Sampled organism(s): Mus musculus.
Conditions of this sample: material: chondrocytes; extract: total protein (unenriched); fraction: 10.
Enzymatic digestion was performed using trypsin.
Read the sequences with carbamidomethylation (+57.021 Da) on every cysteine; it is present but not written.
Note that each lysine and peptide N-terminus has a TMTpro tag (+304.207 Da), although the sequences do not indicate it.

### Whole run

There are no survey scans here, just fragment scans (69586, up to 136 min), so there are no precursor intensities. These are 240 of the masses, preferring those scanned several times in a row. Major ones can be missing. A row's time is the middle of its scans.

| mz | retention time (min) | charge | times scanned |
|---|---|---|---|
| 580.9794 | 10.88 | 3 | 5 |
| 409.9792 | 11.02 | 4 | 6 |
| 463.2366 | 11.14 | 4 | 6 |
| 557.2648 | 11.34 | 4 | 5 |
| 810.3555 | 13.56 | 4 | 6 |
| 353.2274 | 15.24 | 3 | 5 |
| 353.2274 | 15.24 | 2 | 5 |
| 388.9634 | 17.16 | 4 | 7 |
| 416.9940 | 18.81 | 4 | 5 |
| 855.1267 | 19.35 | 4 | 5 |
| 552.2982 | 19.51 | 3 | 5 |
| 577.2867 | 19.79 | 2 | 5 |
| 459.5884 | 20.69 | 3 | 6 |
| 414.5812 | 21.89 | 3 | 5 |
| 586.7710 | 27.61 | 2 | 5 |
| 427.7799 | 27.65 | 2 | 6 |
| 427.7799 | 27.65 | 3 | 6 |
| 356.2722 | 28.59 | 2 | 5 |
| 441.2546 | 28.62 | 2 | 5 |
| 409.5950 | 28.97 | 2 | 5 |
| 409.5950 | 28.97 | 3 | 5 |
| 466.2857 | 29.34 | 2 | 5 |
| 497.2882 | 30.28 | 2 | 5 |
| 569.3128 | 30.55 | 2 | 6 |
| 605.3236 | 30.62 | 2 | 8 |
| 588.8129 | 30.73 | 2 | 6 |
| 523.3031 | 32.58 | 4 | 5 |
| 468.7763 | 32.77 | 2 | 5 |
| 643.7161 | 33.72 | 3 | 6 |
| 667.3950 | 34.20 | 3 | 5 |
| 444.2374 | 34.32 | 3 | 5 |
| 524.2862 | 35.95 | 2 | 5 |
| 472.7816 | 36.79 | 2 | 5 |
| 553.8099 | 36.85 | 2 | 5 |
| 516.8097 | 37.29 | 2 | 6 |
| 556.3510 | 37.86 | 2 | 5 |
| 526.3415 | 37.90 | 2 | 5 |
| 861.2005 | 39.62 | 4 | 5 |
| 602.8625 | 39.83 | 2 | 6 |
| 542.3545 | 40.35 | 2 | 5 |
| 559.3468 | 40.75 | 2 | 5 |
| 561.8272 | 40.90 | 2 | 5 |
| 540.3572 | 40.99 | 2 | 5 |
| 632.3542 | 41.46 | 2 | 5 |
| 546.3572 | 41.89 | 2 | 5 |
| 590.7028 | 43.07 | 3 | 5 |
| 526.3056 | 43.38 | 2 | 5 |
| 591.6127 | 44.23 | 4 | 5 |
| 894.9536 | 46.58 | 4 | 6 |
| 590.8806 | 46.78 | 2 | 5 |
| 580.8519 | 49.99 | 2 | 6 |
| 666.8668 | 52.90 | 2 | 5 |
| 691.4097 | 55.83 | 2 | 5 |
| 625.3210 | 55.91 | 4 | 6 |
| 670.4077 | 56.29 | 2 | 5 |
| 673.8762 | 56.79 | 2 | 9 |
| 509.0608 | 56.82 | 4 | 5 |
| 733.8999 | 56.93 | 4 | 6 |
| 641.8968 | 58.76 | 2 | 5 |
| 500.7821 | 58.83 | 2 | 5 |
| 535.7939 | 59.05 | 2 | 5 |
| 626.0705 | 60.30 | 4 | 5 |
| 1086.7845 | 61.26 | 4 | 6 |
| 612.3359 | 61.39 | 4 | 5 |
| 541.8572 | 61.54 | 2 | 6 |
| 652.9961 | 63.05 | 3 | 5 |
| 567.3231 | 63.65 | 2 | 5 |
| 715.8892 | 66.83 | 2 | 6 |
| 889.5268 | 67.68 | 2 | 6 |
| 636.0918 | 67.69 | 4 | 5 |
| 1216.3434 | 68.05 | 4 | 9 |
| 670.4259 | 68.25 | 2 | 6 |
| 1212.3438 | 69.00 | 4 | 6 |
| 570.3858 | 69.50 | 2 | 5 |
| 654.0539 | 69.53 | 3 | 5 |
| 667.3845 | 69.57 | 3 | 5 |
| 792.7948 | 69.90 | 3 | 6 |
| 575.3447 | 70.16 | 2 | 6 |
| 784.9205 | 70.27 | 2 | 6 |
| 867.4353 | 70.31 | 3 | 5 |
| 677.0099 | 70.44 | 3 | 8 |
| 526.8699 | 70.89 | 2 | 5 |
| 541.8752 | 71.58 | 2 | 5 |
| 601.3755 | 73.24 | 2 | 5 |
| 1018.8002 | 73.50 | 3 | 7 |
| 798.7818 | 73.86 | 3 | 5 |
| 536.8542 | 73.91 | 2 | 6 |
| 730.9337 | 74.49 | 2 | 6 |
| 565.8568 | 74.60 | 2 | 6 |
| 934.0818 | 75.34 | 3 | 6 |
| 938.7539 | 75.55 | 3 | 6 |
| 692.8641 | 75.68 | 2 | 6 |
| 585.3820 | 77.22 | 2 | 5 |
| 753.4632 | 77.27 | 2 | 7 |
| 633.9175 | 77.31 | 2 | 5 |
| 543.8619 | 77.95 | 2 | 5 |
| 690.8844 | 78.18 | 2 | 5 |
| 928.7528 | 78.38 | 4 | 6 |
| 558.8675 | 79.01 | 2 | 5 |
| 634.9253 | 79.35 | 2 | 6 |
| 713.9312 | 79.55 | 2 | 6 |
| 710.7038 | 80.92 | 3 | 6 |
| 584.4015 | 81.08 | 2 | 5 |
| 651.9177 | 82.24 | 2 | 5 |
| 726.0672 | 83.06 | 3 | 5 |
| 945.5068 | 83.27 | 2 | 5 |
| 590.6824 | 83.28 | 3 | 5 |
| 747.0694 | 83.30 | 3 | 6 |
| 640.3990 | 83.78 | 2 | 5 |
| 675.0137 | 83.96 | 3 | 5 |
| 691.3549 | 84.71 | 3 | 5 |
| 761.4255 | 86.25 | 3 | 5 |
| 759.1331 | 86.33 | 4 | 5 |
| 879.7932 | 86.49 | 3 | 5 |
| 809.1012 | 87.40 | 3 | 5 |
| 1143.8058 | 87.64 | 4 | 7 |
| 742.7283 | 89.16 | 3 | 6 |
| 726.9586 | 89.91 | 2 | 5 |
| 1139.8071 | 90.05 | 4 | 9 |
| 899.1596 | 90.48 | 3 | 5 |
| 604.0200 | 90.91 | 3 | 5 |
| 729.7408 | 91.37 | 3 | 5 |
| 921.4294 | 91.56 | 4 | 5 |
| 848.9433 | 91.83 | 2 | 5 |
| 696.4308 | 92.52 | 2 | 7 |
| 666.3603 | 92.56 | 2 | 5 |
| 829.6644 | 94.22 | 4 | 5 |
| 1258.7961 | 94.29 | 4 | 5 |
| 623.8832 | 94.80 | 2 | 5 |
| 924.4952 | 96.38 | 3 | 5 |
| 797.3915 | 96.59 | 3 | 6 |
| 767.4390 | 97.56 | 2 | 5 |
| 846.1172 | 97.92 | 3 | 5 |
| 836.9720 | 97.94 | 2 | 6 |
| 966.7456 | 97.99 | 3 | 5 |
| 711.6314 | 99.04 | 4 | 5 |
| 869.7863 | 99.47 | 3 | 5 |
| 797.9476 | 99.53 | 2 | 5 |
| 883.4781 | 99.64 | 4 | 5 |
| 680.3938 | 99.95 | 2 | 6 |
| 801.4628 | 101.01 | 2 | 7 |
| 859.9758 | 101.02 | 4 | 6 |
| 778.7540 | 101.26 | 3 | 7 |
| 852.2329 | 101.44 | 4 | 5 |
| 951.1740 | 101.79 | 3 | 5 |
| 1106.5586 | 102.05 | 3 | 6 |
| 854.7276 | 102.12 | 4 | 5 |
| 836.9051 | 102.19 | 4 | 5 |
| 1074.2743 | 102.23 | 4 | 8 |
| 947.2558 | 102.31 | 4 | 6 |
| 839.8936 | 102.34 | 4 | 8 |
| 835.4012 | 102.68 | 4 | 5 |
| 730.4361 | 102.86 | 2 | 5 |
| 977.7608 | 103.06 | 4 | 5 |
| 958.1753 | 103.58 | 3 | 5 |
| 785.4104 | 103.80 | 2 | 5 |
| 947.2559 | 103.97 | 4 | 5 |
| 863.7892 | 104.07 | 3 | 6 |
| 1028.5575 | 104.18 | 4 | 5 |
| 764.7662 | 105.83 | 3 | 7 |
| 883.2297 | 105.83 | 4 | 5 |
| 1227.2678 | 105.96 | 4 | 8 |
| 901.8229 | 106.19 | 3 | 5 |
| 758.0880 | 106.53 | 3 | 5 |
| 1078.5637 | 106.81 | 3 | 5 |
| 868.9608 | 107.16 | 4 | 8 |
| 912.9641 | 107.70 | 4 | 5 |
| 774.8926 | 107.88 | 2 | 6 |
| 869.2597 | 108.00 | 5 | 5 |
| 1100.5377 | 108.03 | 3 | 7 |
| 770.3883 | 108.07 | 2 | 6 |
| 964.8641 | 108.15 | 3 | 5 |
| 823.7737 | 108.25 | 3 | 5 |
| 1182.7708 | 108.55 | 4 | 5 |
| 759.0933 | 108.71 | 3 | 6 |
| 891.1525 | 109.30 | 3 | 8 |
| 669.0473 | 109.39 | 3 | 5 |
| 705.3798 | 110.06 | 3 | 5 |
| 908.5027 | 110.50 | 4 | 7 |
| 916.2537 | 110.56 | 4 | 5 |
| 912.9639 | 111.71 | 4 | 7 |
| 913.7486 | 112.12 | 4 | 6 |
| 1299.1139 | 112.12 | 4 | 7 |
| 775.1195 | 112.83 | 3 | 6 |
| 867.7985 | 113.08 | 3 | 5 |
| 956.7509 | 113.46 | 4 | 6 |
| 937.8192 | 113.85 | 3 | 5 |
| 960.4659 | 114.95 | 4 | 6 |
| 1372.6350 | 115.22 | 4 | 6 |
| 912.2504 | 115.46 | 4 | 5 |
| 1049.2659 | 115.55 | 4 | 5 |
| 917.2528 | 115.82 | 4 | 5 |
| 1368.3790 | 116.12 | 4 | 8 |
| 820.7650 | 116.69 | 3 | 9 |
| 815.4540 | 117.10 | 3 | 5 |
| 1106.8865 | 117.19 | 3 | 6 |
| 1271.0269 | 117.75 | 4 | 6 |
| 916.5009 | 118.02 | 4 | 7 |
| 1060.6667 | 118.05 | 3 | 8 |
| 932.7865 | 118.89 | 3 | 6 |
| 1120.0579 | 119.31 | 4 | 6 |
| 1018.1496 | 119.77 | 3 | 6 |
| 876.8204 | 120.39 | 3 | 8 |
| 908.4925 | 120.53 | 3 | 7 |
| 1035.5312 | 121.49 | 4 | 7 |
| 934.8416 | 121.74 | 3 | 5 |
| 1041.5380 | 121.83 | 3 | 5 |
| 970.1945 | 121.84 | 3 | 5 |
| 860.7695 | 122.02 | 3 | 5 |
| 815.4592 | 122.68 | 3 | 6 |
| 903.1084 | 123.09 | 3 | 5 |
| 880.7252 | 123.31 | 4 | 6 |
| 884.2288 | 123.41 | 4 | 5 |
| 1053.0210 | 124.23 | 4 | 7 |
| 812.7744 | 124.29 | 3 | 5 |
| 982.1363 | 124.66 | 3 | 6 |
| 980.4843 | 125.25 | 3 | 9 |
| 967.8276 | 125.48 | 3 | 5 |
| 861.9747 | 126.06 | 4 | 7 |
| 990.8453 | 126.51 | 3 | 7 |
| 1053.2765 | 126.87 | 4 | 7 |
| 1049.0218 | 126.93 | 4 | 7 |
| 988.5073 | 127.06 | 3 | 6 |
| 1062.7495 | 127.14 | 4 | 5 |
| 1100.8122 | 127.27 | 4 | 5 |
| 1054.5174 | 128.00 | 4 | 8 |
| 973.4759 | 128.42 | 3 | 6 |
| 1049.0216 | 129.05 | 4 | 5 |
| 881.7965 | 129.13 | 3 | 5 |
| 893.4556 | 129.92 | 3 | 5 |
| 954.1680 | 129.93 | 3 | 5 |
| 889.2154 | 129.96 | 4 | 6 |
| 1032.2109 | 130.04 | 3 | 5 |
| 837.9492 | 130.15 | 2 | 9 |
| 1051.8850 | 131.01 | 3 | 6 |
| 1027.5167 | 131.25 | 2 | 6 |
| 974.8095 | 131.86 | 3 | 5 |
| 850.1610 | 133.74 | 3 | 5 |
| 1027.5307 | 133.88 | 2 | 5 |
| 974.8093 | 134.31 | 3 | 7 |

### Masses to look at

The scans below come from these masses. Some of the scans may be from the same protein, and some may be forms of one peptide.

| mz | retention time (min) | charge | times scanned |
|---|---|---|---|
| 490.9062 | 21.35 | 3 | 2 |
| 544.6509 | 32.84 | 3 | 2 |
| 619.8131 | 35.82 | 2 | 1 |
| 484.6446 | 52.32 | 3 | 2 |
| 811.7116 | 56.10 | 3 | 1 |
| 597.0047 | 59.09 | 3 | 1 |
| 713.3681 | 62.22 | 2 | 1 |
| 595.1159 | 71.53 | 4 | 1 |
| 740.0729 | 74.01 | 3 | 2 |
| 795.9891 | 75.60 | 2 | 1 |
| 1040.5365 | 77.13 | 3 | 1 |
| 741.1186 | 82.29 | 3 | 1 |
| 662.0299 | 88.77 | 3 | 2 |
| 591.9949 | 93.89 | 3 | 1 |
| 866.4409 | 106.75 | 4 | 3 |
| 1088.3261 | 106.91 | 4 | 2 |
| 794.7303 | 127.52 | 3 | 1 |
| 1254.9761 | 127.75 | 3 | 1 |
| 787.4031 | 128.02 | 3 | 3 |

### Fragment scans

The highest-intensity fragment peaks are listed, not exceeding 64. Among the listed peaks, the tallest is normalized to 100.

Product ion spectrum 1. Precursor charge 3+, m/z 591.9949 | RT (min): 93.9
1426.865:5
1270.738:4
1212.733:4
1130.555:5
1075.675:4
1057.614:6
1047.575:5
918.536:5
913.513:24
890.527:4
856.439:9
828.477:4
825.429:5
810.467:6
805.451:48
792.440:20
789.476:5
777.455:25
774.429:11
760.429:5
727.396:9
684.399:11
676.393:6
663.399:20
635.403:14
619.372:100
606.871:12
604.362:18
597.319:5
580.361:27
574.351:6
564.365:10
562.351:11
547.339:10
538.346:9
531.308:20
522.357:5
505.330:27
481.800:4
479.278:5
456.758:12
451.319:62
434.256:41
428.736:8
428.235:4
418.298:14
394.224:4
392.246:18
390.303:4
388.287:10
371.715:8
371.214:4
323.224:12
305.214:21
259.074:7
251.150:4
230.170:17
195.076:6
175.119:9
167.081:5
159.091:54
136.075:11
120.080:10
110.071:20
Top candidate: SLNWLEM(ox)EK 0.99
Fragment annotation:
1426.865:5 ?
1270.738:4 ?
1212.733:4 ?
1130.555:5 ?
1075.675:4 ?
1057.614:6 ?
1047.575:5 b6
918.536:5 b5
913.513:24 ?
890.527:4 ?
856.439:9 y4
828.477:4 ?
825.429:5 ?
810.467:6 ?
805.451:48 b4
792.440:20 y4-CH4SO
789.476:5 ?
777.455:25 a4
774.429:11 ?
760.429:5 ?
727.396:9 y3
684.399:11 ?
676.393:6 ?
663.399:20 y3-CH4SO
635.403:14 ?
619.372:100 b3
606.871:12 ?
604.362:18 ?
597.319:5 ?
580.361:27 y2
574.351:6 ?
564.365:10 ?
562.351:11 y2-H2O
547.339:10 ?
538.346:9 ?
531.308:20 ?
522.357:5 ?
505.330:27 b2
481.800:4 ?
479.278:5 ?
456.758:12 ?
451.319:62 y1
434.256:41 ?
428.736:8 ?
428.235:4 ?
418.298:14 ?
394.224:4 ?
392.246:18 b1
390.303:4 ?
388.287:10 ?
371.715:8 ?
371.214:4 ?
323.224:12 ?
305.214:21 intact tag
259.074:7 ?
251.150:4 ?
230.170:17 ?
195.076:6 ?
175.119:9 ?
167.081:5 ?
159.091:54 imm W
136.075:11 ?
120.080:10 ?
110.071:20 ?

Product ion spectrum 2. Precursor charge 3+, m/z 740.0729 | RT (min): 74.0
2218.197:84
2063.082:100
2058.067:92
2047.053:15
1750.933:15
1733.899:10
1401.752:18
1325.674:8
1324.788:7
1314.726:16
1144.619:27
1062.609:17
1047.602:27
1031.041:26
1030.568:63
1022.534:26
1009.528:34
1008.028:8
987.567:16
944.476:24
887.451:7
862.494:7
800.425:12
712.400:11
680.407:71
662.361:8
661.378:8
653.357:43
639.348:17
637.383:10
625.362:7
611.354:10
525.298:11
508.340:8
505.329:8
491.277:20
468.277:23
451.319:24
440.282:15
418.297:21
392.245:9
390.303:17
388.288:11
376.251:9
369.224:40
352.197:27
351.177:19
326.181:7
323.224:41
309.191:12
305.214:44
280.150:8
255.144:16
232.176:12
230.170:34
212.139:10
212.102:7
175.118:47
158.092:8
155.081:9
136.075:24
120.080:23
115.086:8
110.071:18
Top candidate: YGQFSGLNPGGRPITPPR 0.99
Fragment annotation:
2218.197:84 parent
2063.082:100 ?
2058.067:92 ?
2047.053:15 ?
1750.933:15 y17
1733.899:10 y17-NH3
1401.752:18 y14-NH3
1325.674:8 b10
1324.788:7 ?
1314.726:16 y13-NH3
1144.619:27 y11-NH3
1062.609:17 ?
1047.602:27 y10
1031.041:26 ?
1030.568:63 y10-NH3
1022.534:26 ?
1009.528:34 ?
1008.028:8 ?
987.567:16 ?
944.476:24 b6
887.451:7 b5
862.494:7 ?
800.425:12 b4
712.400:11 ?
680.407:71 y6
662.361:8 ?
661.378:8 ?
653.357:43 b3
639.348:17 ?
637.383:10 ?
625.362:7 a3
611.354:10 ?
525.298:11 b2
508.340:8 ?
505.329:8 ?
491.277:20 ?
468.277:23 b1
451.319:24 ?
440.282:15 a1
418.297:21 ?
392.245:9 ?
390.303:17 ?
388.288:11 ?
376.251:9 ?
369.224:40 y3
352.197:27 y3-NH3
351.177:19 ?
326.181:7 ?
323.224:41 ?
309.191:12 ?
305.214:44 intact tag
280.150:8 ?
255.144:16 y2-NH3
232.176:12 ?
230.170:34 ?
212.139:10 ?
212.102:7 int NP
175.118:47 y1
158.092:8 y1-NH3
155.081:9 int PG
136.075:24 imm Y
120.080:23 imm F
115.086:8 ?
110.071:18 ?

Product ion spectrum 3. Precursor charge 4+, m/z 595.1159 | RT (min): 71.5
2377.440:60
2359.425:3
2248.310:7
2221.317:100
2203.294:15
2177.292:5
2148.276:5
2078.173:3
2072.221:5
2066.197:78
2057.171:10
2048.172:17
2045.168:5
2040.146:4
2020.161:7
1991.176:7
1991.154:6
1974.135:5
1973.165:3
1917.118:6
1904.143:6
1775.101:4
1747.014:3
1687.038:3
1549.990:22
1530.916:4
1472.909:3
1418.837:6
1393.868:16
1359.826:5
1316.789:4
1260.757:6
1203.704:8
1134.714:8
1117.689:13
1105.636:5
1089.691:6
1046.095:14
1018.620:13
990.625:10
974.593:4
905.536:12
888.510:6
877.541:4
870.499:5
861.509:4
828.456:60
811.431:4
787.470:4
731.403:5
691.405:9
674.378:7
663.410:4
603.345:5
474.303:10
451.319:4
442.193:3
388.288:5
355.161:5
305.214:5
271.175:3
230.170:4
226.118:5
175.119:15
Top candidate: RTEITIVKPQESVLR 0.99
Fragment annotation:
2377.440:60 parent
2359.425:3 ?
2248.310:7 ?
2221.317:100 ?
2203.294:15 ?
2177.292:5 ?
2148.276:5 ?
2078.173:3 ?
2072.221:5 b13-H2O
2066.197:78 ?
2057.171:10 ?
2048.172:17 ?
2045.168:5 ?
2040.146:4 ?
2020.161:7 ?
1991.176:7 b12
1991.154:6 ?
1974.135:5 b12-NH3
1973.165:3 b12-H2O
1917.118:6 y14
1904.143:6 b11
1775.101:4 b10
1747.014:3 ?
1687.038:3 y12
1549.990:22 b8
1530.916:4 ?
1472.909:3 y10
1418.837:6 ?
1393.868:16 ?
1359.826:5 y9
1316.789:4 ?
1260.757:6 y8
1203.704:8 ?
1134.714:8 ?
1117.689:13 b7
1105.636:5 ?
1089.691:6 a7
1046.095:14 ?
1018.620:13 b6
990.625:10 a6
974.593:4 ?
905.536:12 b5
888.510:6 b5-NH3
877.541:4 a5
870.499:5 ?
861.509:4 ?
828.456:60 y7
811.431:4 y7-NH3
787.470:4 ?
731.403:5 y6
691.405:9 b3
674.378:7 b3-NH3
663.410:4 a3
603.345:5 y5
474.303:10 y4
451.319:4 ?
442.193:3 int PQES
388.288:5 ?
355.161:5 int PQE
305.214:5 intact tag
271.175:3 y2-NH3
230.170:4 ?
226.118:5 ?
175.119:15 y1

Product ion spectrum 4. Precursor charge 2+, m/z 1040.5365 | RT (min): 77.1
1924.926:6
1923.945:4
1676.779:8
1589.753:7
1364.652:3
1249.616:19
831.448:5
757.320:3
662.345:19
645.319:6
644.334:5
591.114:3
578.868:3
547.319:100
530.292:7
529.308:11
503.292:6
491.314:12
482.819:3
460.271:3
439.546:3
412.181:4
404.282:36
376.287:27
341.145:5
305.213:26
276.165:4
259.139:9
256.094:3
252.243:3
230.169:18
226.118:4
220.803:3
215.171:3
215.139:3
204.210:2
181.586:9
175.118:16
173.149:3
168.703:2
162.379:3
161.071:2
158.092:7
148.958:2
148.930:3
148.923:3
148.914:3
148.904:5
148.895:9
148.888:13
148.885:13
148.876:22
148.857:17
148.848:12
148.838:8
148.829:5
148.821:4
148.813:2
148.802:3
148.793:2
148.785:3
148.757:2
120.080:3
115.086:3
Top candidate: VSPQDANSLMAN(deam)GTLTR 0.99
Fragment annotation:
1924.926:6 ?
1923.945:4 ?
1676.779:8 y16
1589.753:7 y15
1364.652:3 y13
1249.616:19 y12
831.448:5 b5
757.320:3 ?
662.345:19 y6
645.319:6 y6-NH3
644.334:5 y6-H2O
591.114:3 ?
578.868:3 ?
547.319:100 y5
530.292:7 y5-NH3
529.308:11 y5-H2O
503.292:6 ?
491.314:12 b2
482.819:3 ?
460.271:3 ?
439.546:3 ?
412.181:4 int PQDA
404.282:36 b1
376.287:27 a1
341.145:5 int PQD
305.213:26 intact tag
276.165:4 y2
259.139:9 y2-NH3
256.094:3 ?
252.243:3 ?
230.169:18 ?
226.118:4 int PQ
220.803:3 ?
215.171:3 ?
215.139:3 int TL
204.210:2 ?
181.586:9 ?
175.118:16 y1
173.149:3 ?
168.703:2 ?
162.379:3 ?
161.071:2 ?
158.092:7 y1-NH3
148.958:2 ?
148.930:3 ?
148.923:3 ?
148.914:3 ?
148.904:5 ?
148.895:9 ?
148.888:13 ?
148.885:13 ?
148.876:22 ?
148.857:17 ?
148.848:12 ?
148.838:8 ?
148.829:5 ?
148.821:4 ?
148.813:2 ?
148.802:3 ?
148.793:2 ?
148.785:3 ?
148.757:2 ?
120.080:3 ?
115.086:3 ?

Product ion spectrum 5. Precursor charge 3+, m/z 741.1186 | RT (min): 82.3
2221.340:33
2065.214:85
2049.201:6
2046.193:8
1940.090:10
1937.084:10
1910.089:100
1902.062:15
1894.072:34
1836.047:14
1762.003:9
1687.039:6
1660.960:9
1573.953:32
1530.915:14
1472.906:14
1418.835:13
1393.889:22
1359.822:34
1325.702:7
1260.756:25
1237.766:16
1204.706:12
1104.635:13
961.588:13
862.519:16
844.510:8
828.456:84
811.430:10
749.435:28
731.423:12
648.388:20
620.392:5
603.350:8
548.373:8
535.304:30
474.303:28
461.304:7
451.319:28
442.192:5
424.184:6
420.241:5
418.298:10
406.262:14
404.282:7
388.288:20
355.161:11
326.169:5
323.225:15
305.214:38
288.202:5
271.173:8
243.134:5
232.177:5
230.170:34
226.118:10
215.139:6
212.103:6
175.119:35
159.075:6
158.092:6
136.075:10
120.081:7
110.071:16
Compared with scan 3, the neutral mass is about 156.10 Da lighter. Shared peaks include scan 3's y1, y4, y5, y7, y8, y9, y10 and y12. Moved by the same mass: that scan's b3 to 535.30 (b2 here), b5 to 749.44 (b4 here), b6 to 862.52 (b5 here), b7 to 961.59 (b6 here), b8 to 1393.89 (b7 here).
Top candidate: TEITIVKPQESVLR 0.99
Fragment annotation:
2221.340:33 parent
2065.214:85 ?
2049.201:6 ?
2046.193:8 ?
1940.090:10 ?
1937.084:10 ?
1910.089:100 ?
1902.062:15 ?
1894.072:34 ?
1836.047:14 ?
1762.003:9 ?
1687.039:6 y12
1660.960:9 ?
1573.953:32 y11
1530.915:14 ?
1472.906:14 y10
1418.835:13 ?
1393.889:22 b7
1359.822:34 y9
1325.702:7 ?
1260.756:25 y8
1237.766:16 ?
1204.706:12 ?
1104.635:13 ?
961.588:13 b6
862.519:16 b5
844.510:8 b5-H2O
828.456:84 y7
811.430:10 y7-NH3
749.435:28 b4
731.423:12 b4-H2O
648.388:20 b3
620.392:5 a3
603.350:8 y5
548.373:8 ?
535.304:30 b2
474.303:28 y4
461.304:7 ?
451.319:28 ?
442.192:5 int PQES
424.184:6 ?
420.241:5 ?
418.298:10 ?
406.262:14 b1
404.282:7 ?
388.288:20 ?
355.161:11 int PQE
326.169:5 ?
323.225:15 ?
305.214:38 intact tag
288.202:5 y2
271.173:8 y2-NH3
243.134:5 int EI
232.177:5 ?
230.170:34 ?
226.118:10 int PQ
215.139:6 int IT
212.103:6 ?
175.119:35 y1
159.075:6 ?
158.092:6 y1-NH3
136.075:10 ?
120.081:7 ?
110.071:16 ?

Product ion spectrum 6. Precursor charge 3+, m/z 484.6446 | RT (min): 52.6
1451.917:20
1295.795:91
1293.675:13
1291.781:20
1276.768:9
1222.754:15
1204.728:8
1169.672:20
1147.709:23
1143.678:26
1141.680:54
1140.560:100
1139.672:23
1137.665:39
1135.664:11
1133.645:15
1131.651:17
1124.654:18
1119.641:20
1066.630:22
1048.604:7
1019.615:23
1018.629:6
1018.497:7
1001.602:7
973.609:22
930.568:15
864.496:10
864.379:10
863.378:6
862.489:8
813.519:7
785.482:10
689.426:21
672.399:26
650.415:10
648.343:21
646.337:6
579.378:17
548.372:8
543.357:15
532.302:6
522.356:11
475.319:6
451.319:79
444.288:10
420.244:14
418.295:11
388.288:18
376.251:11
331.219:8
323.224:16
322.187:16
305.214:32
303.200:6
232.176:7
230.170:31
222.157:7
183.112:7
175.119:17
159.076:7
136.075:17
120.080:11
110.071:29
Top candidate: RVELAGAK 0.99
Fragment annotation:
1451.917:20 parent
1295.795:91 ?
1293.675:13 ?
1291.781:20 ?
1276.768:9 ?
1222.754:15 ?
1204.728:8 ?
1169.672:20 ?
1147.709:23 ?
1143.678:26 ?
1141.680:54 ?
1140.560:100 ?
1139.672:23 ?
1137.665:39 ?
1135.664:11 ?
1133.645:15 ?
1131.651:17 ?
1124.654:18 ?
1119.641:20 ?
1066.630:22 ?
1048.604:7 ?
1019.615:23 ?
1018.629:6 ?
1018.497:7 ?
1001.602:7 b7
973.609:22 a7
930.568:15 b6
864.496:10 ?
864.379:10 ?
863.378:6 ?
862.489:8 ?
813.519:7 ?
785.482:10 b4-NH3
689.426:21 b3
672.399:26 b3-NH3
650.415:10 y4
648.343:21 ?
646.337:6 ?
579.378:17 y3
548.372:8 ?
543.357:15 b2-NH3
532.302:6 ?
522.356:11 y2
475.319:6 ?
451.319:79 y1
444.288:10 ?
420.244:14 ?
418.295:11 ?
388.288:18 ?
376.251:11 ?
331.219:8 ?
323.224:16 ?
322.187:16 ?
305.214:32 intact tag
303.200:6 ?
232.176:7 ?
230.170:31 ?
222.157:7 ?
183.112:7 ?
175.119:17 ?
159.076:7 ?
136.075:17 ?
120.080:11 ?
110.071:29 ?

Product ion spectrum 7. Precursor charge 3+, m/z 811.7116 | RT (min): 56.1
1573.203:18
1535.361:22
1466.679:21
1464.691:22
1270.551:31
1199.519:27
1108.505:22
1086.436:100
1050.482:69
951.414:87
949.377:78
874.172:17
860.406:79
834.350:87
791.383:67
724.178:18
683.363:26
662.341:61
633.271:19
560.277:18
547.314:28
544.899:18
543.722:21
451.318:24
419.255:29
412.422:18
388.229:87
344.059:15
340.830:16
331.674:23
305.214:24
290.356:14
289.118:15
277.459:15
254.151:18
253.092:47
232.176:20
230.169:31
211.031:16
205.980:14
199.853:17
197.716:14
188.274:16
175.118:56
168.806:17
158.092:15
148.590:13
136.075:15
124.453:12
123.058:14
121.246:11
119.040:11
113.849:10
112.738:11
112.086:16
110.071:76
Top candidate: NQDECVIALHDCNGDVNR 0.99
Fragment annotation:
1573.203:18 ?
1535.361:22 ?
1466.679:21 ?
1464.691:22 y13-H2O
1270.551:31 y11
1199.519:27 y10
1108.505:22 ?
1086.436:100 y9
1050.482:69 b6
951.414:87 b5
949.377:78 y8
874.172:17 ?
860.406:79 ?
834.350:87 y7
791.383:67 b4
724.178:18 ?
683.363:26 ?
662.341:61 b3
633.271:19 ?
560.277:18 y5
547.314:28 b2
544.899:18 ?
543.722:21 y9^2
451.318:24 ?
419.255:29 b1
412.422:18 ?
388.229:87 y3
344.059:15 ?
340.830:16 ?
331.674:23 ?
305.214:24 intact tag
290.356:14 ?
289.118:15 ?
277.459:15 ?
254.151:18 ?
253.092:47 int HD
232.176:20 ?
230.169:31 ?
211.031:16 ?
205.980:14 ?
199.853:17 ?
197.716:14 ?
188.274:16 ?
175.118:56 y1
168.806:17 ?
158.092:15 y1-NH3
148.590:13 ?
136.075:15 ?
124.453:12 ?
123.058:14 ?
121.246:11 ?
119.040:11 ?
113.849:10 ?
112.738:11 ?
112.086:16 imm R-NH3
110.071:76 imm H

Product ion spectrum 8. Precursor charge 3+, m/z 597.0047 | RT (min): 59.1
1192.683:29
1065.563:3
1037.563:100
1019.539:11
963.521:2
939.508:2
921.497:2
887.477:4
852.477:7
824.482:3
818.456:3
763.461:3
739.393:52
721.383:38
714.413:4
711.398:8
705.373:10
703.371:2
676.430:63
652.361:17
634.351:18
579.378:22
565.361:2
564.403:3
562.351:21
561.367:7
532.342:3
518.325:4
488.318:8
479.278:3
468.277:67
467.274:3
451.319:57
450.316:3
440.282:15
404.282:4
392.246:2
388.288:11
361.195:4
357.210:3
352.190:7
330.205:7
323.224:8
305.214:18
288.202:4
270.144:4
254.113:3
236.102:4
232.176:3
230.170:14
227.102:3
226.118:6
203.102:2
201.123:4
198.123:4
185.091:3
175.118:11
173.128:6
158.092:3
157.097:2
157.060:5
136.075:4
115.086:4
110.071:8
Top candidate: YPSSISSSPQK 0.99
Fragment annotation:
1192.683:29 ?
1065.563:3 ?
1037.563:100 ?
1019.539:11 ?
963.521:2 ?
939.508:2 b6
921.497:2 b6-H2O
887.477:4 ?
852.477:7 b5
824.482:3 a5
818.456:3 ?
763.461:3 y4
739.393:52 b4
721.383:38 b4-H2O
714.413:4 ?
711.398:8 a4
705.373:10 ?
703.371:2 ?
676.430:63 y3
652.361:17 b3
634.351:18 b3-H2O
579.378:22 y2
565.361:2 ?
564.403:3 ?
562.351:21 y2-NH3
561.367:7 y2-H2O
532.342:3 ?
518.325:4 ?
488.318:8 ?
479.278:3 ?
468.277:67 b1
467.274:3 ?
451.319:57 y1
450.316:3 ?
440.282:15 a1
404.282:4 ?
392.246:2 ?
388.288:11 ?
361.195:4 ?
357.210:3 ?
352.190:7 ?
330.205:7 y3-NH3^2
323.224:8 ?
305.214:18 intact tag
288.202:4 ?
270.144:4 ?
254.113:3 ?
236.102:4 ?
232.176:3 ?
230.170:14 ?
227.102:3 ?
226.118:6 int PQ
203.102:2 ?
201.123:4 int SI
198.123:4 int PQ-CO
185.091:3 int PS
175.118:11 ?
173.128:6 int SI-CO
158.092:3 ?
157.097:2 int PS-CO
157.060:5 ?
136.075:4 imm Y
115.086:4 ?
110.071:8 ?

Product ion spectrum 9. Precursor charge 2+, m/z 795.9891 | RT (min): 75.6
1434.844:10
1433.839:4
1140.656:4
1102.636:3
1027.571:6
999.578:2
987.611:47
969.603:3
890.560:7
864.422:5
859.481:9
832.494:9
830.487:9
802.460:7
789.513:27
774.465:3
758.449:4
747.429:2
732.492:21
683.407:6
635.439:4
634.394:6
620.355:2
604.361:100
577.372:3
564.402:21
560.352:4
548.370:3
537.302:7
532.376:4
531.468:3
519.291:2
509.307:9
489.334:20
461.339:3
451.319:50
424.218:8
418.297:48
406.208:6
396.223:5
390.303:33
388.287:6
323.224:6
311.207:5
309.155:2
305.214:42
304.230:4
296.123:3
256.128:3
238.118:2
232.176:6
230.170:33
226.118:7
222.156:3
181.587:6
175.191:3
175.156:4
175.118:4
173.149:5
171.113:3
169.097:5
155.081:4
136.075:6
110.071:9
Top candidate: LADPTGPALK 0.99
Fragment annotation:
1434.844:10 ?
1433.839:4 ?
1140.656:4 b9
1102.636:3 y8
1027.571:6 b8
999.578:2 a8
987.611:47 y7
969.603:3 y7-H2O
890.560:7 y6
864.422:5 ?
859.481:9 b6
832.494:9 ?
830.487:9 ?
802.460:7 b5
789.513:27 y5
774.465:3 a5
758.449:4 ?
747.429:2 ?
732.492:21 y4
683.407:6 b4-H2O
635.439:4 y3
634.394:6 ?
620.355:2 ?
604.361:100 b3
577.372:3 ?
564.402:21 y2
560.352:4 ?
548.370:3 ?
537.302:7 int PTGPAL
532.376:4 ?
531.468:3 ?
519.291:2 ?
509.307:9 ?
489.334:20 b2
461.339:3 a2
451.319:50 y1
424.218:8 int PTGPA
418.297:48 b1
406.208:6 ?
396.223:5 ?
390.303:33 a1
388.287:6 ?
323.224:6 ?
311.207:5 ?
309.155:2 ?
305.214:42 intact tag
304.230:4 ?
296.123:3 ?
256.128:3 int PTG
238.118:2 int PTG-H2O
232.176:6 ?
230.170:33 ?
226.118:7 int GPA
222.156:3 ?
181.587:6 ?
175.191:3 ?
175.156:4 ?
175.118:4 ?
173.149:5 ?
171.113:3 ?
169.097:5 int PA
155.081:4 int GP
136.075:6 ?
110.071:9 ?

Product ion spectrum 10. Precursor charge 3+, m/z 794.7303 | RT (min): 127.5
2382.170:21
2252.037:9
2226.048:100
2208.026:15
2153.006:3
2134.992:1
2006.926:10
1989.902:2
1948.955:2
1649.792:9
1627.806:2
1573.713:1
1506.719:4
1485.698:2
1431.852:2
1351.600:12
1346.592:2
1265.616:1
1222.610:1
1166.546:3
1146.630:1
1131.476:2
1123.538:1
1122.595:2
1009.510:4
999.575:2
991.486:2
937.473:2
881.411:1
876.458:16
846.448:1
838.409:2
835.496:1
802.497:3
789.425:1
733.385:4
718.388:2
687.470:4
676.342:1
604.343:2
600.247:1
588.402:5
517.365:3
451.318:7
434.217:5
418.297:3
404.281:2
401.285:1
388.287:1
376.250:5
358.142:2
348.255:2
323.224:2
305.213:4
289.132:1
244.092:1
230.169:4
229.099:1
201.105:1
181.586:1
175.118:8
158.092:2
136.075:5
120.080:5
Top candidate: no confident match

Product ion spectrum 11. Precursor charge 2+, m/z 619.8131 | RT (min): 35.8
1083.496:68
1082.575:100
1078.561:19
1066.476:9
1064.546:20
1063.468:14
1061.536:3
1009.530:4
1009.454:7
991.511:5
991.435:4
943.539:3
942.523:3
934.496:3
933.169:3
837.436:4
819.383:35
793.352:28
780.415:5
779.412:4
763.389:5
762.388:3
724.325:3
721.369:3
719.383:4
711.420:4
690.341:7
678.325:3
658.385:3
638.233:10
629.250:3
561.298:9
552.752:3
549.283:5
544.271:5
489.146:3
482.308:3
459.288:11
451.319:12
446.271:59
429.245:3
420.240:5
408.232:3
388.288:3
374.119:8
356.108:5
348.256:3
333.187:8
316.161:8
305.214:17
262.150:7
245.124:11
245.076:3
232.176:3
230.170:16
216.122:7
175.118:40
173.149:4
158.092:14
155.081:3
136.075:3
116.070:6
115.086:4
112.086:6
Top candidate: DEEDIASR 0.99
Fragment annotation:
1083.496:68 ?
1082.575:100 ?
1078.561:19 ?
1066.476:9 ?
1064.546:20 ?
1063.468:14 ?
1061.536:3 ?
1009.530:4 ?
1009.454:7 ?
991.511:5 ?
991.435:4 ?
943.539:3 ?
942.523:3 ?
934.496:3 ?
933.169:3 ?
837.436:4 ?
819.383:35 y7
793.352:28 b4
780.415:5 ?
779.412:4 ?
763.389:5 ?
762.388:3 ?
724.325:3 ?
721.369:3 ?
719.383:4 ?
711.420:4 ?
690.341:7 y6
678.325:3 b3
658.385:3 ?
638.233:10 ?
629.250:3 ?
561.298:9 y5
552.752:3 ?
549.283:5 b2
544.271:5 y5-NH3
489.146:3 ?
482.308:3 ?
459.288:11 ?
451.319:12 ?
446.271:59 y4
429.245:3 y4-NH3
420.240:5 b1
408.232:3 ?
388.288:3 ?
374.119:8 int EED
356.108:5 int EED-H2O
348.256:3 ?
333.187:8 y3
316.161:8 y3-NH3
305.214:17 intact tag
262.150:7 y2
245.124:11 y2-NH3
245.076:3 ?
232.176:3 ?
230.170:16 ?
216.122:7 ?
175.118:40 y1
173.149:4 ?
158.092:14 y1-NH3
155.081:3 ?
136.075:3 ?
116.070:6 ?
115.086:4 ?
112.086:6 imm R-NH3

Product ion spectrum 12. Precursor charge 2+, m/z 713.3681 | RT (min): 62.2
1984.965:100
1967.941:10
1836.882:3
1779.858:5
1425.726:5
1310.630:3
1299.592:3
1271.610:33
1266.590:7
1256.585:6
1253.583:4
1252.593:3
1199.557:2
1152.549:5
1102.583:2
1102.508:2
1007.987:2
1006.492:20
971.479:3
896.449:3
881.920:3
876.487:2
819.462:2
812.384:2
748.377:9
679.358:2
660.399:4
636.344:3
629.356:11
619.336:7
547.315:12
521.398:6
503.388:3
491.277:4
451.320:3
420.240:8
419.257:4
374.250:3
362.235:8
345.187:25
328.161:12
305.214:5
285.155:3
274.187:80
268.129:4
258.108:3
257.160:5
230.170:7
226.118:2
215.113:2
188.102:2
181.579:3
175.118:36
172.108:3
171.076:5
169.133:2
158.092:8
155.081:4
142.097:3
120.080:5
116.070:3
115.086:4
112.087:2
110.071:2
Top candidate: DAQEFAADVR 0.99
Fragment annotation:
1984.965:100 ?
1967.941:10 ?
1836.882:3 ?
1779.858:5 ?
1425.726:5 parent
1310.630:3 ?
1299.592:3 ?
1271.610:33 ?
1266.590:7 ?
1256.585:6 ?
1253.583:4 ?
1252.593:3 ?
1199.557:2 ?
1152.549:5 b8
1102.583:2 ?
1102.508:2 ?
1007.987:2 ?
1006.492:20 y9
971.479:3 ?
896.449:3 ?
881.920:3 ?
876.487:2 ?
819.462:2 ?
812.384:2 ?
748.377:9 b4
679.358:2 ?
660.399:4 ?
636.344:3 ?
629.356:11 ?
619.336:7 b3
547.315:12 ?
521.398:6 ?
503.388:3 ?
491.277:4 b2
451.320:3 ?
420.240:8 b1
419.257:4 ?
374.250:3 ?
362.235:8 ?
345.187:25 ?
328.161:12 ?
305.214:5 intact tag
285.155:3 ?
274.187:80 y2
268.129:4 ?
258.108:3 int AAD
257.160:5 y2-NH3
230.170:7 ?
226.118:2 ?
215.113:2 ?
188.102:2 ?
181.579:3 ?
175.118:36 y1
172.108:3 ?
171.076:5 ?
169.133:2 ?
158.092:8 y1-NH3
155.081:4 ?
142.097:3 ?
120.080:5 imm F
116.070:3 ?
115.086:4 ?
112.087:2 imm R-NH3
110.071:2 ?

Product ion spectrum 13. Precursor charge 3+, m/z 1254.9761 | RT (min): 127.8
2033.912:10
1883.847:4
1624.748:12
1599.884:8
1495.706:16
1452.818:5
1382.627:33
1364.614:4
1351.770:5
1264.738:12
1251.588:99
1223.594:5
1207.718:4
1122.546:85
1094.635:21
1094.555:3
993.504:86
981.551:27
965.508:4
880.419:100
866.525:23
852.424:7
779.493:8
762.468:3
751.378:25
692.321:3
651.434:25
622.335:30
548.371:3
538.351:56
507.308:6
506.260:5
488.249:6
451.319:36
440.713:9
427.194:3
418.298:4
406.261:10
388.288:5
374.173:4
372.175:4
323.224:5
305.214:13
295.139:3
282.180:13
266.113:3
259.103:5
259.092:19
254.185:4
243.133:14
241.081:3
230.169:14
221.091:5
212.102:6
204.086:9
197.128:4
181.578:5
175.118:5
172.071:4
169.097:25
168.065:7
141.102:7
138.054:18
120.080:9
Top candidate: TTDEELEEMLESGNPAIFTSGIIDSQISK 0.99
Fragment annotation:
2033.912:10 b16-NH3
1883.847:4 ?
1624.748:12 b11
1599.884:8 y12
1495.706:16 b10
1452.818:5 y11
1382.627:33 b9
1364.614:4 b9-H2O
1351.770:5 y10
1264.738:12 y9
1251.588:99 b8
1223.594:5 a8
1207.718:4 y8
1122.546:85 b7
1094.635:21 y7
1094.555:3 a7
993.504:86 b6
981.551:27 y6
965.508:4 a6
880.419:100 b5
866.525:23 y5
852.424:7 a5
779.493:8 y4
762.468:3 y4-NH3
751.378:25 b4
692.321:3 ?
651.434:25 y3
622.335:30 b3
548.371:3 ?
538.351:56 y2
507.308:6 b2
506.260:5 ?
488.249:6 ?
451.319:36 y1
440.713:9 ?
427.194:3 ?
418.298:4 ?
406.261:10 b1
388.288:5 ?
374.173:4 int EML
372.175:4 int EEL
323.224:5 ?
305.214:13 intact tag
295.139:3 ?
282.180:13 int PAI
266.113:3 ?
259.103:5 int SGN
259.092:19 int EE
254.185:4 ?
243.133:14 int EL
241.081:3 int EE-H2O
230.169:14 ?
221.091:5 ?
212.102:6 int NP
204.086:9 ?
197.128:4 ?
181.578:5 ?
175.118:5 ?
172.071:4 int GN
169.097:25 int PA
168.065:7 ?
141.102:7 int PA-CO
138.054:18 ?
120.080:9 imm F

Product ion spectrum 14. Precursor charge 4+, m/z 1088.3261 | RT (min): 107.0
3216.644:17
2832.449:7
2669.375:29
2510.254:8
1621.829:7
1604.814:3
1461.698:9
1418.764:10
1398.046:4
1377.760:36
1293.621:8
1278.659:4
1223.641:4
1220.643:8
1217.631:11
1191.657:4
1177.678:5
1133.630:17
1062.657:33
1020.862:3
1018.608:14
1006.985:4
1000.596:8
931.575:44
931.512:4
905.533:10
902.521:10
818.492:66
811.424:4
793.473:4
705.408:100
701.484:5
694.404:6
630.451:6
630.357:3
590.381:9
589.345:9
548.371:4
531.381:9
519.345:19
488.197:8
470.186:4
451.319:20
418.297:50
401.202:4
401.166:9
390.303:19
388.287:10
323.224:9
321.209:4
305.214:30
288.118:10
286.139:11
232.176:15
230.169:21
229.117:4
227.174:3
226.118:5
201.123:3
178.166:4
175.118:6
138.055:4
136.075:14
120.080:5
Top candidate: ITADLLSN(deam)GIDVYPQKEFDEDAEDRLVNEK 0.90
Fragment annotation:
3216.644:17 ?
2832.449:7 ?
2669.375:29 ?
2510.254:8 ?
1621.829:7 y11
1604.814:3 y11-NH3
1461.698:9 ?
1418.764:10 b11
1398.046:4 ?
1377.760:36 y9
1293.621:8 ?
1278.659:4 y16-NH3^2
1223.641:4 ?
1220.643:8 ?
1217.631:11 ?
1191.657:4 ?
1177.678:5 y7
1133.630:17 b8
1062.657:33 y6
1020.862:3 ?
1018.608:14 b7
1006.985:4 y14^2
1000.596:8 b7-H2O
931.575:44 b6
931.512:4 ?
905.533:10 ?
902.521:10 ?
818.492:66 b5
811.424:4 y11^2
793.473:4 y4
705.408:100 b4
701.484:5 ?
694.404:6 y3
630.451:6 ?
630.357:3 ?
590.381:9 b3
589.345:9 y7^2
548.371:4 ?
531.381:9 ?
519.345:19 b2
488.197:8 ?
470.186:4 ?
451.319:20 y1
418.297:50 b1
401.202:4 int TADL
401.166:9 int N(deam)GID
390.303:19 a1
388.287:10 ?
323.224:9 ?
321.209:4 ?
305.214:30 intact tag
288.118:10 int TAD
286.139:11 int N(deam)GI
232.176:15 ?
230.169:21 ?
229.117:4 int DL
227.174:3 int LL
226.118:5 int PQ
201.123:3 int LS
178.166:4 ?
175.118:6 ?
138.055:4 ?
136.075:14 imm Y
120.080:5 imm F

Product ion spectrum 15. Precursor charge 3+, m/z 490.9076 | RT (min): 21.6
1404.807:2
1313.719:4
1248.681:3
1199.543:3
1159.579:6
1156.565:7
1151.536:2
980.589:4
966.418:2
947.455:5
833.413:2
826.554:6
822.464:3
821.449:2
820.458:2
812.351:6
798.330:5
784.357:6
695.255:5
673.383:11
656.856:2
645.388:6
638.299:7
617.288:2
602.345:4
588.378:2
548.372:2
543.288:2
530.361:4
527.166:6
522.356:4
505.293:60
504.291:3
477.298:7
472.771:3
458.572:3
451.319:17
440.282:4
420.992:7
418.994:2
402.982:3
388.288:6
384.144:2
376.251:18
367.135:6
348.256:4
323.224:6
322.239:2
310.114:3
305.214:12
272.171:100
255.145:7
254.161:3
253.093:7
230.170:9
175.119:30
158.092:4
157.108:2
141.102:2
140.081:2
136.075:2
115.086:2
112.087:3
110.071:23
Top candidate: AEPACGGHDPR 0.99
Fragment annotation:
1404.807:2 ?
1313.719:4 ?
1248.681:3 ?
1199.543:3 b9
1159.579:6 ?
1156.565:7 ?
1151.536:2 ?
980.589:4 ?
966.418:2 y9
947.455:5 b7
833.413:2 b5
826.554:6 ?
822.464:3 ?
821.449:2 ?
820.458:2 ?
812.351:6 ?
798.330:5 y7
784.357:6 ?
695.255:5 ?
673.383:11 b4
656.856:2 ?
645.388:6 a4
638.299:7 y6
617.288:2 ?
602.345:4 b3
588.378:2 ?
548.372:2 ?
543.288:2 ?
530.361:4 ?
527.166:6 ?
522.356:4 ?
505.293:60 b2
504.291:3 ?
477.298:7 a2
472.771:3 ?
458.572:3 ?
451.319:17 ?
440.282:4 ?
420.992:7 ?
418.994:2 ?
402.982:3 ?
388.288:6 ?
384.144:2 ?
376.251:18 b1
367.135:6 int GGHD
348.256:4 a1
323.224:6 ?
322.239:2 ?
310.114:3 int GHD
305.214:12 intact tag
272.171:100 y2
255.145:7 y2-NH3
254.161:3 y2-H2O
253.093:7 int HD
230.170:9 ?
175.119:30 y1
158.092:4 y1-NH3
157.108:2 y1-H2O
141.102:2 ?
140.081:2 ?
136.075:2 ?
115.086:2 ?
112.087:3 imm R-NH3
110.071:23 imm H

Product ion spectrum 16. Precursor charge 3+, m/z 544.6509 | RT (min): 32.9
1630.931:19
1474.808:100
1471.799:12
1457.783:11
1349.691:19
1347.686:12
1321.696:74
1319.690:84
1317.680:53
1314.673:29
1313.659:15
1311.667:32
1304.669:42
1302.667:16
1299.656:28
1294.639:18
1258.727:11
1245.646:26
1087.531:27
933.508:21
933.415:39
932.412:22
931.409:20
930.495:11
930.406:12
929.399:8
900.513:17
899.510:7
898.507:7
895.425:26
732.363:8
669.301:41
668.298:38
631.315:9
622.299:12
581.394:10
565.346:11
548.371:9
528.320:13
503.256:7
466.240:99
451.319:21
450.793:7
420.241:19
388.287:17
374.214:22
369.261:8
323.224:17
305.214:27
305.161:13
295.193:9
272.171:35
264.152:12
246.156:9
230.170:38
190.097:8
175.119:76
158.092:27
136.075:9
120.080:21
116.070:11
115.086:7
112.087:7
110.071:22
Top candidate: KYTQEQAR 0.99
Fragment annotation:
1630.931:19 ?
1474.808:100 ?
1471.799:12 ?
1457.783:11 ?
1349.691:19 ?
1347.686:12 ?
1321.696:74 ?
1319.690:84 ?
1317.680:53 ?
1314.673:29 ?
1313.659:15 ?
1311.667:32 ?
1304.669:42 ?
1302.667:16 ?
1299.656:28 ?
1294.639:18 ?
1258.727:11 b5
1245.646:26 ?
1087.531:27 ?
933.508:21 ?
933.415:39 ?
932.412:22 ?
931.409:20 ?
930.495:11 ?
930.406:12 ?
929.399:8 ?
900.513:17 ?
899.510:7 ?
898.507:7 ?
895.425:26 y7
732.363:8 y6
669.301:41 ?
668.298:38 ?
631.315:9 y5
622.299:12 ?
581.394:10 ?
565.346:11 b4^2
548.371:9 ?
528.320:13 ?
503.256:7 y4
466.240:99 ?
451.319:21 ?
450.793:7 b2^2
420.241:19 ?
388.287:17 ?
374.214:22 y3
369.261:8 b1^2
323.224:17 ?
305.214:27 intact tag
305.161:13 ?
295.193:9 ?
272.171:35 ?
264.152:12 ?
246.156:9 y2
230.170:38 ?
190.097:8 ?
175.119:76 y1
158.092:27 y1-NH3
136.075:9 imm Y
120.080:21 ?
116.070:11 ?
115.086:7 ?
112.087:7 imm R-NH3
110.071:22 ?

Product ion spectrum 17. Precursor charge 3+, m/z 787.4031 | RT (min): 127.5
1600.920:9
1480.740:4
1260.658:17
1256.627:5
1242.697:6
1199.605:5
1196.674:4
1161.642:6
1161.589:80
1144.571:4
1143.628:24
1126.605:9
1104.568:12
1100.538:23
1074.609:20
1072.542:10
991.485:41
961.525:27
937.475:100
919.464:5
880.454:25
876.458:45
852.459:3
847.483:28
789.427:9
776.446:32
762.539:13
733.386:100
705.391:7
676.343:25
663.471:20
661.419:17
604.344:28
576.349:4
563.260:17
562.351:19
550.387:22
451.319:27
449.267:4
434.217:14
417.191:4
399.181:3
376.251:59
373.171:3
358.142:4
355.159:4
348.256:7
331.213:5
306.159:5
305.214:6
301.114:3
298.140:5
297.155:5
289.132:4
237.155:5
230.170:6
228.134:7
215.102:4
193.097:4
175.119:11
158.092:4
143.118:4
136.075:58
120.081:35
Top candidate: APMEFGYVGIDSILEQMR 0.99
Fragment annotation:
1600.920:9 ?
1480.740:4 y13
1260.658:17 y11
1256.627:5 b9
1242.697:6 ?
1199.605:5 b8
1196.674:4 ?
1161.642:6 ?
1161.589:80 y10
1144.571:4 y10-NH3
1143.628:24 ?
1126.605:9 ?
1104.568:12 y9
1100.538:23 b7
1074.609:20 ?
1072.542:10 a7
991.485:41 y8
961.525:27 ?
937.475:100 b6
919.464:5 b6-H2O
880.454:25 b5
876.458:45 y7
852.459:3 a5
847.483:28 ?
789.427:9 y6
776.446:32 ?
762.539:13 ?
733.386:100 b4
705.391:7 a4
676.343:25 y5
663.471:20 ?
661.419:17 ?
604.344:28 b3
576.349:4 a3
563.260:17 y4
562.351:19 ?
550.387:22 ?
451.319:27 ?
449.267:4 ?
434.217:14 y3
417.191:4 y3-NH3
399.181:3 ?
376.251:59 b1
373.171:3 int GIDS
358.142:4 int PME
355.159:4 ?
348.256:7 a1
331.213:5 ?
306.159:5 y2
305.214:6 intact tag
301.114:3 ?
298.140:5 ?
297.155:5 ?
289.132:4 y2-NH3
237.155:5 ?
230.170:6 ?
228.134:7 ?
215.102:4 ?
193.097:4 ?
175.119:11 y1
158.092:4 y1-NH3
143.118:4 ?
136.075:58 imm Y
120.081:35 imm F

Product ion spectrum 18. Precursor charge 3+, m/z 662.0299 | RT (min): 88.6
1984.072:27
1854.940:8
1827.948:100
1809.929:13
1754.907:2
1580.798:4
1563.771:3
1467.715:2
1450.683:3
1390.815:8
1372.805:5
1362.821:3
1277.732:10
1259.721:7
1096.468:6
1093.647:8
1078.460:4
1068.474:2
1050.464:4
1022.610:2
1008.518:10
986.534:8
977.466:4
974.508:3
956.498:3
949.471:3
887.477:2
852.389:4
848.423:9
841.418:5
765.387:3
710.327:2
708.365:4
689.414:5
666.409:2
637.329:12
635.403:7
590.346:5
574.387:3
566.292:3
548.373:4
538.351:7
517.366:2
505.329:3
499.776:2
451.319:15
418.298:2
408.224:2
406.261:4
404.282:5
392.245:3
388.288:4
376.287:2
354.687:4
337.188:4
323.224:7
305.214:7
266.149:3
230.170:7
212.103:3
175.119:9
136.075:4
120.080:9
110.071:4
Top candidate: VIGLSSDLQQVGGASAR, carrying a sodium ion in place of a proton (+21.982 Da) at an undetermined site 0.40; or something else 0.60
Fragment annotation:
1984.072:27 parent
1854.940:8 ?
1827.948:100 ?
1809.929:13 ?
1754.907:2 ?
1580.798:4 y16
1563.771:3 y16-NH3
1467.715:2 y15
1450.683:3 y15-NH3
1390.815:8 ?
1372.805:5 ?
1362.821:3 ?
1277.732:10 ?
1259.721:7 ?
1096.468:6 ?
1093.647:8 ?
1078.460:4 ?
1068.474:2 ?
1050.464:4 ?
1022.610:2 ?
1008.518:10 ?
986.534:8 y10
977.466:4 ?
974.508:3 ?
956.498:3 ?
949.471:3 ?
887.477:2 ?
852.389:4 ?
848.423:9 ?
841.418:5 ?
765.387:3 ?
710.327:2 ?
708.365:4 ?
689.414:5 ?
666.409:2 ?
637.329:12 ?
635.403:7 ?
590.346:5 ?
574.387:3 b3
566.292:3 ?
548.373:4 ?
538.351:7 ?
517.366:2 b2
505.329:3 ?
499.776:2 ?
451.319:15 ?
418.298:2 ?
408.224:2 ?
406.261:4 ?
404.282:5 b1
392.245:3 ?
388.288:4 ?
376.287:2 a1
354.687:4 ?
337.188:4 ?
323.224:7 ?
305.214:7 intact tag
266.149:3 ?
230.170:7 ?
212.103:3 ?
175.119:9 y1
136.075:4 ?
120.080:9 ?
110.071:4 ?

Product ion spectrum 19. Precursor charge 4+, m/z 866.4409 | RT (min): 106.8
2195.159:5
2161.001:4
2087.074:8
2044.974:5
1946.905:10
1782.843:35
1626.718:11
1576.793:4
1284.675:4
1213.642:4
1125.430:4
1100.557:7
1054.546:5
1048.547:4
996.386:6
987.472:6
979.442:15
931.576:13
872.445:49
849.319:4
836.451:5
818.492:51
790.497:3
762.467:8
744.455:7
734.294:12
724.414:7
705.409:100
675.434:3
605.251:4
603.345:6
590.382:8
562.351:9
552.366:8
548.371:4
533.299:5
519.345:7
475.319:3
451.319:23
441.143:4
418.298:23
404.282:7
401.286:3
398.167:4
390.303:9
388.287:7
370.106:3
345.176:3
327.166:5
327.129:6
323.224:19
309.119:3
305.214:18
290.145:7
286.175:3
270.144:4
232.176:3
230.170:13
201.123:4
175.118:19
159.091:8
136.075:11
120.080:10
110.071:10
Compared with scan 14, the neutral mass is about 887.54 Da lighter. The peaks in common include scan 14's b1, b2, b3, b4, b5 and b6. Shifted by that mass: scan 14's y6 to 175.12 (y1 here), y7 to 290.15 (y2 here), y11 to 734.29 (y6 here).
Top candidate: ITADLLSN(deam)GIDVYPQKEFDEDAEDR 0.99
Fragment annotation:
2195.159:5 ?
2161.001:4 ?
2087.074:8 ?
2044.974:5 y14
1946.905:10 ?
1782.843:35 y12
1626.718:11 ?
1576.793:4 ?
1284.675:4 ?
1213.642:4 ?
1125.430:4 y9
1100.557:7 ?
1054.546:5 ?
1048.547:4 ?
996.386:6 y8
987.472:6 ?
979.442:15 ?
931.576:13 b6
872.445:49 ?
849.319:4 y7
836.451:5 ?
818.492:51 b5
790.497:3 a5
762.467:8 ?
744.455:7 ?
734.294:12 y6
724.414:7 ?
705.409:100 b4
675.434:3 ?
605.251:4 y5
603.345:6 ?
590.382:8 b3
562.351:9 int KE
552.366:8 ?
548.371:4 ?
533.299:5 ?
519.345:7 b2
475.319:3 ?
451.319:23 ?
441.143:4 ?
418.298:23 b1
404.282:7 ?
401.286:3 ?
398.167:4 ?
390.303:9 a1
388.287:7 ?
370.106:3 ?
345.176:3 ?
327.166:5 ?
327.129:6 ?
323.224:19 ?
309.119:3 ?
305.214:18 intact tag
290.145:7 y2
286.175:3 ?
270.144:4 ?
232.176:3 ?
230.170:13 ?
201.123:4 int LS
175.118:19 y1
159.091:8 ?
136.075:11 imm Y
120.080:10 imm F
110.071:10 ?

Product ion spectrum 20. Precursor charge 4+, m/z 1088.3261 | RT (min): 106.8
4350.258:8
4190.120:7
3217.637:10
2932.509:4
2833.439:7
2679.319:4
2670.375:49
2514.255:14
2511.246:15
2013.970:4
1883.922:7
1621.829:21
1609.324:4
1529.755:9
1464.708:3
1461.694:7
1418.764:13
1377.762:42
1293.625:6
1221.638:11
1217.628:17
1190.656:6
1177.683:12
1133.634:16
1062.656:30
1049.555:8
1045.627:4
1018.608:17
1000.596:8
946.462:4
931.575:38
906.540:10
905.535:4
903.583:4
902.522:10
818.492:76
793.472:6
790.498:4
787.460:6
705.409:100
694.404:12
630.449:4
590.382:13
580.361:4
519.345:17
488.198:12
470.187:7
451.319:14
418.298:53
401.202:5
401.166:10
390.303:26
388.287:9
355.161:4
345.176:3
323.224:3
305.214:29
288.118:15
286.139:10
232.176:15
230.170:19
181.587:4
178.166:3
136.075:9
Same precursor as scan 14 and at about the same time. Shared peaks include scan 14's b11, y1, y3, y4, y6, y7, y9 and y11.
Top candidate: ITADLLSN(deam)GIDVYPQKEFDEDAEDRLVNEK 0.99
Fragment annotation:
4350.258:8 parent
4190.120:7 ?
3217.637:10 y22
2932.509:4 y19
2833.439:7 y18
2679.319:4 ?
2670.375:49 y17
2514.255:14 ?
2511.246:15 ?
2013.970:4 ?
1883.922:7 y13
1621.829:21 y11
1609.324:4 y22^2
1529.755:9 ?
1464.708:3 ?
1461.694:7 ?
1418.764:13 b11
1377.762:42 y9
1293.625:6 ?
1221.638:11 ?
1217.628:17 ?
1190.656:6 b9
1177.683:12 y7
1133.634:16 b8
1062.656:30 y6
1049.555:8 int PQKEFD
1045.627:4 y6-NH3
1018.608:17 b7
1000.596:8 b7-H2O
946.462:4 ?
931.575:38 b6
906.540:10 ?
905.535:4 ?
903.583:4 a6
902.522:10 ?
818.492:76 b5
793.472:6 y4
790.498:4 a5
787.460:6 int PQKE
705.409:100 b4
694.404:12 y3
630.449:4 ?
590.382:13 b3
580.361:4 y2
519.345:17 b2
488.198:12 ?
470.187:7 ?
451.319:14 y1
418.298:53 b1
401.202:5 int TADL
401.166:10 int N(deam)GID
390.303:26 a1
388.287:9 ?
355.161:4 ?
345.176:3 ?
323.224:3 ?
305.214:29 intact tag
288.118:15 int TAD
286.139:10 int N(deam)GI
232.176:15 ?
230.170:19 ?
181.587:4 ?
178.166:3 ?
136.075:9 imm Y

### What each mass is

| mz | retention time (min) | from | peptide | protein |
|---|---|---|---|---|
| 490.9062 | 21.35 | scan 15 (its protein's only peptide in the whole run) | AEPACGGHDPR | Pikfyve (rests on one peptide) |
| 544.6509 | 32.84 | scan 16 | KYTQEQAR | Smoc2 |
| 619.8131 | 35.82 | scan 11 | DEEDIASR | Smoc2 |
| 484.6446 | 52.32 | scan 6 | RVELAGAK | Septin9 |
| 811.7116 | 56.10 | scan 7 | NQDECVIALHDCNGDVNR | Ubap2l |
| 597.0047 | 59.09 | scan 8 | YPSSISSSPQK | Ubap2l |
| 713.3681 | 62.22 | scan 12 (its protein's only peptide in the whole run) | DAQEFAADVR | Brd2 (rests on one peptide) |
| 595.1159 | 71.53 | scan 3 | RTEITIVKPQESVLR | Septin9 |
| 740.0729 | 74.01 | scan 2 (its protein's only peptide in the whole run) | YGQFSGLNPGGRPITPPR | Ppp1ca (rests on one peptide) |
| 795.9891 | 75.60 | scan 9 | LADPTGPALK | Septin9 |
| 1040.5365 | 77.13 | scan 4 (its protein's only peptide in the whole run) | VSPQDANSLMAN(deam)GTLTR | Ctnnd1 (rests on one peptide) |
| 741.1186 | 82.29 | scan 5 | TEITIVKPQESVLR | Septin9 |
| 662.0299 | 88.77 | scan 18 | VIGLSSDLQQVGGASAR with a sodium ion in place of a proton (+21.982 Da); the site is not settled (only a guess) | Eif3f, if the peptide is right |
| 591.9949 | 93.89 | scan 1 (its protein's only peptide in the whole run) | SLNWLEM(ox)EK | Psmg2 (rests on one peptide) |
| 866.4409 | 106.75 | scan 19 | ITADLLSN(deam)GIDVYPQKEFDEDAEDR | Septin9 |
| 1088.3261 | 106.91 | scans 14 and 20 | ITADLLSN(deam)GIDVYPQKEFDEDAEDRLVNEK | Septin9 |
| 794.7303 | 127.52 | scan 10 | unknown | - |
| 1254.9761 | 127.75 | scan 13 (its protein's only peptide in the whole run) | TTDEELEEMLESGNPAIFTSGIIDSQISK | Stx3 (rests on one peptide) |
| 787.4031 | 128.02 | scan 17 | APMEFGYVGIDSILEQMR | Septin9 |

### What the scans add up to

- Scans 3, 5, 6, 9, 14, 17, 19 and 20: 7 peptides of Septin-9 (Septin9, Q80UG5). These scans cover residues 19-28, 92-99, 150-164, 270-287 and 459-488 of its 583 residues.
- Scans 7 and 8: 2 peptides of Ubiquitin-associated protein 2-like (Ubap2l, Q80X50). These scans cover residues 64-81 and 622-632 of its 1107 residues.
- Scans 11 and 16: 2 peptides of SPARC-related modular calcium-binding protein 2 (Smoc2, Q8CD91). These scans cover residues 95-102 and 185-192 of its 447 residues.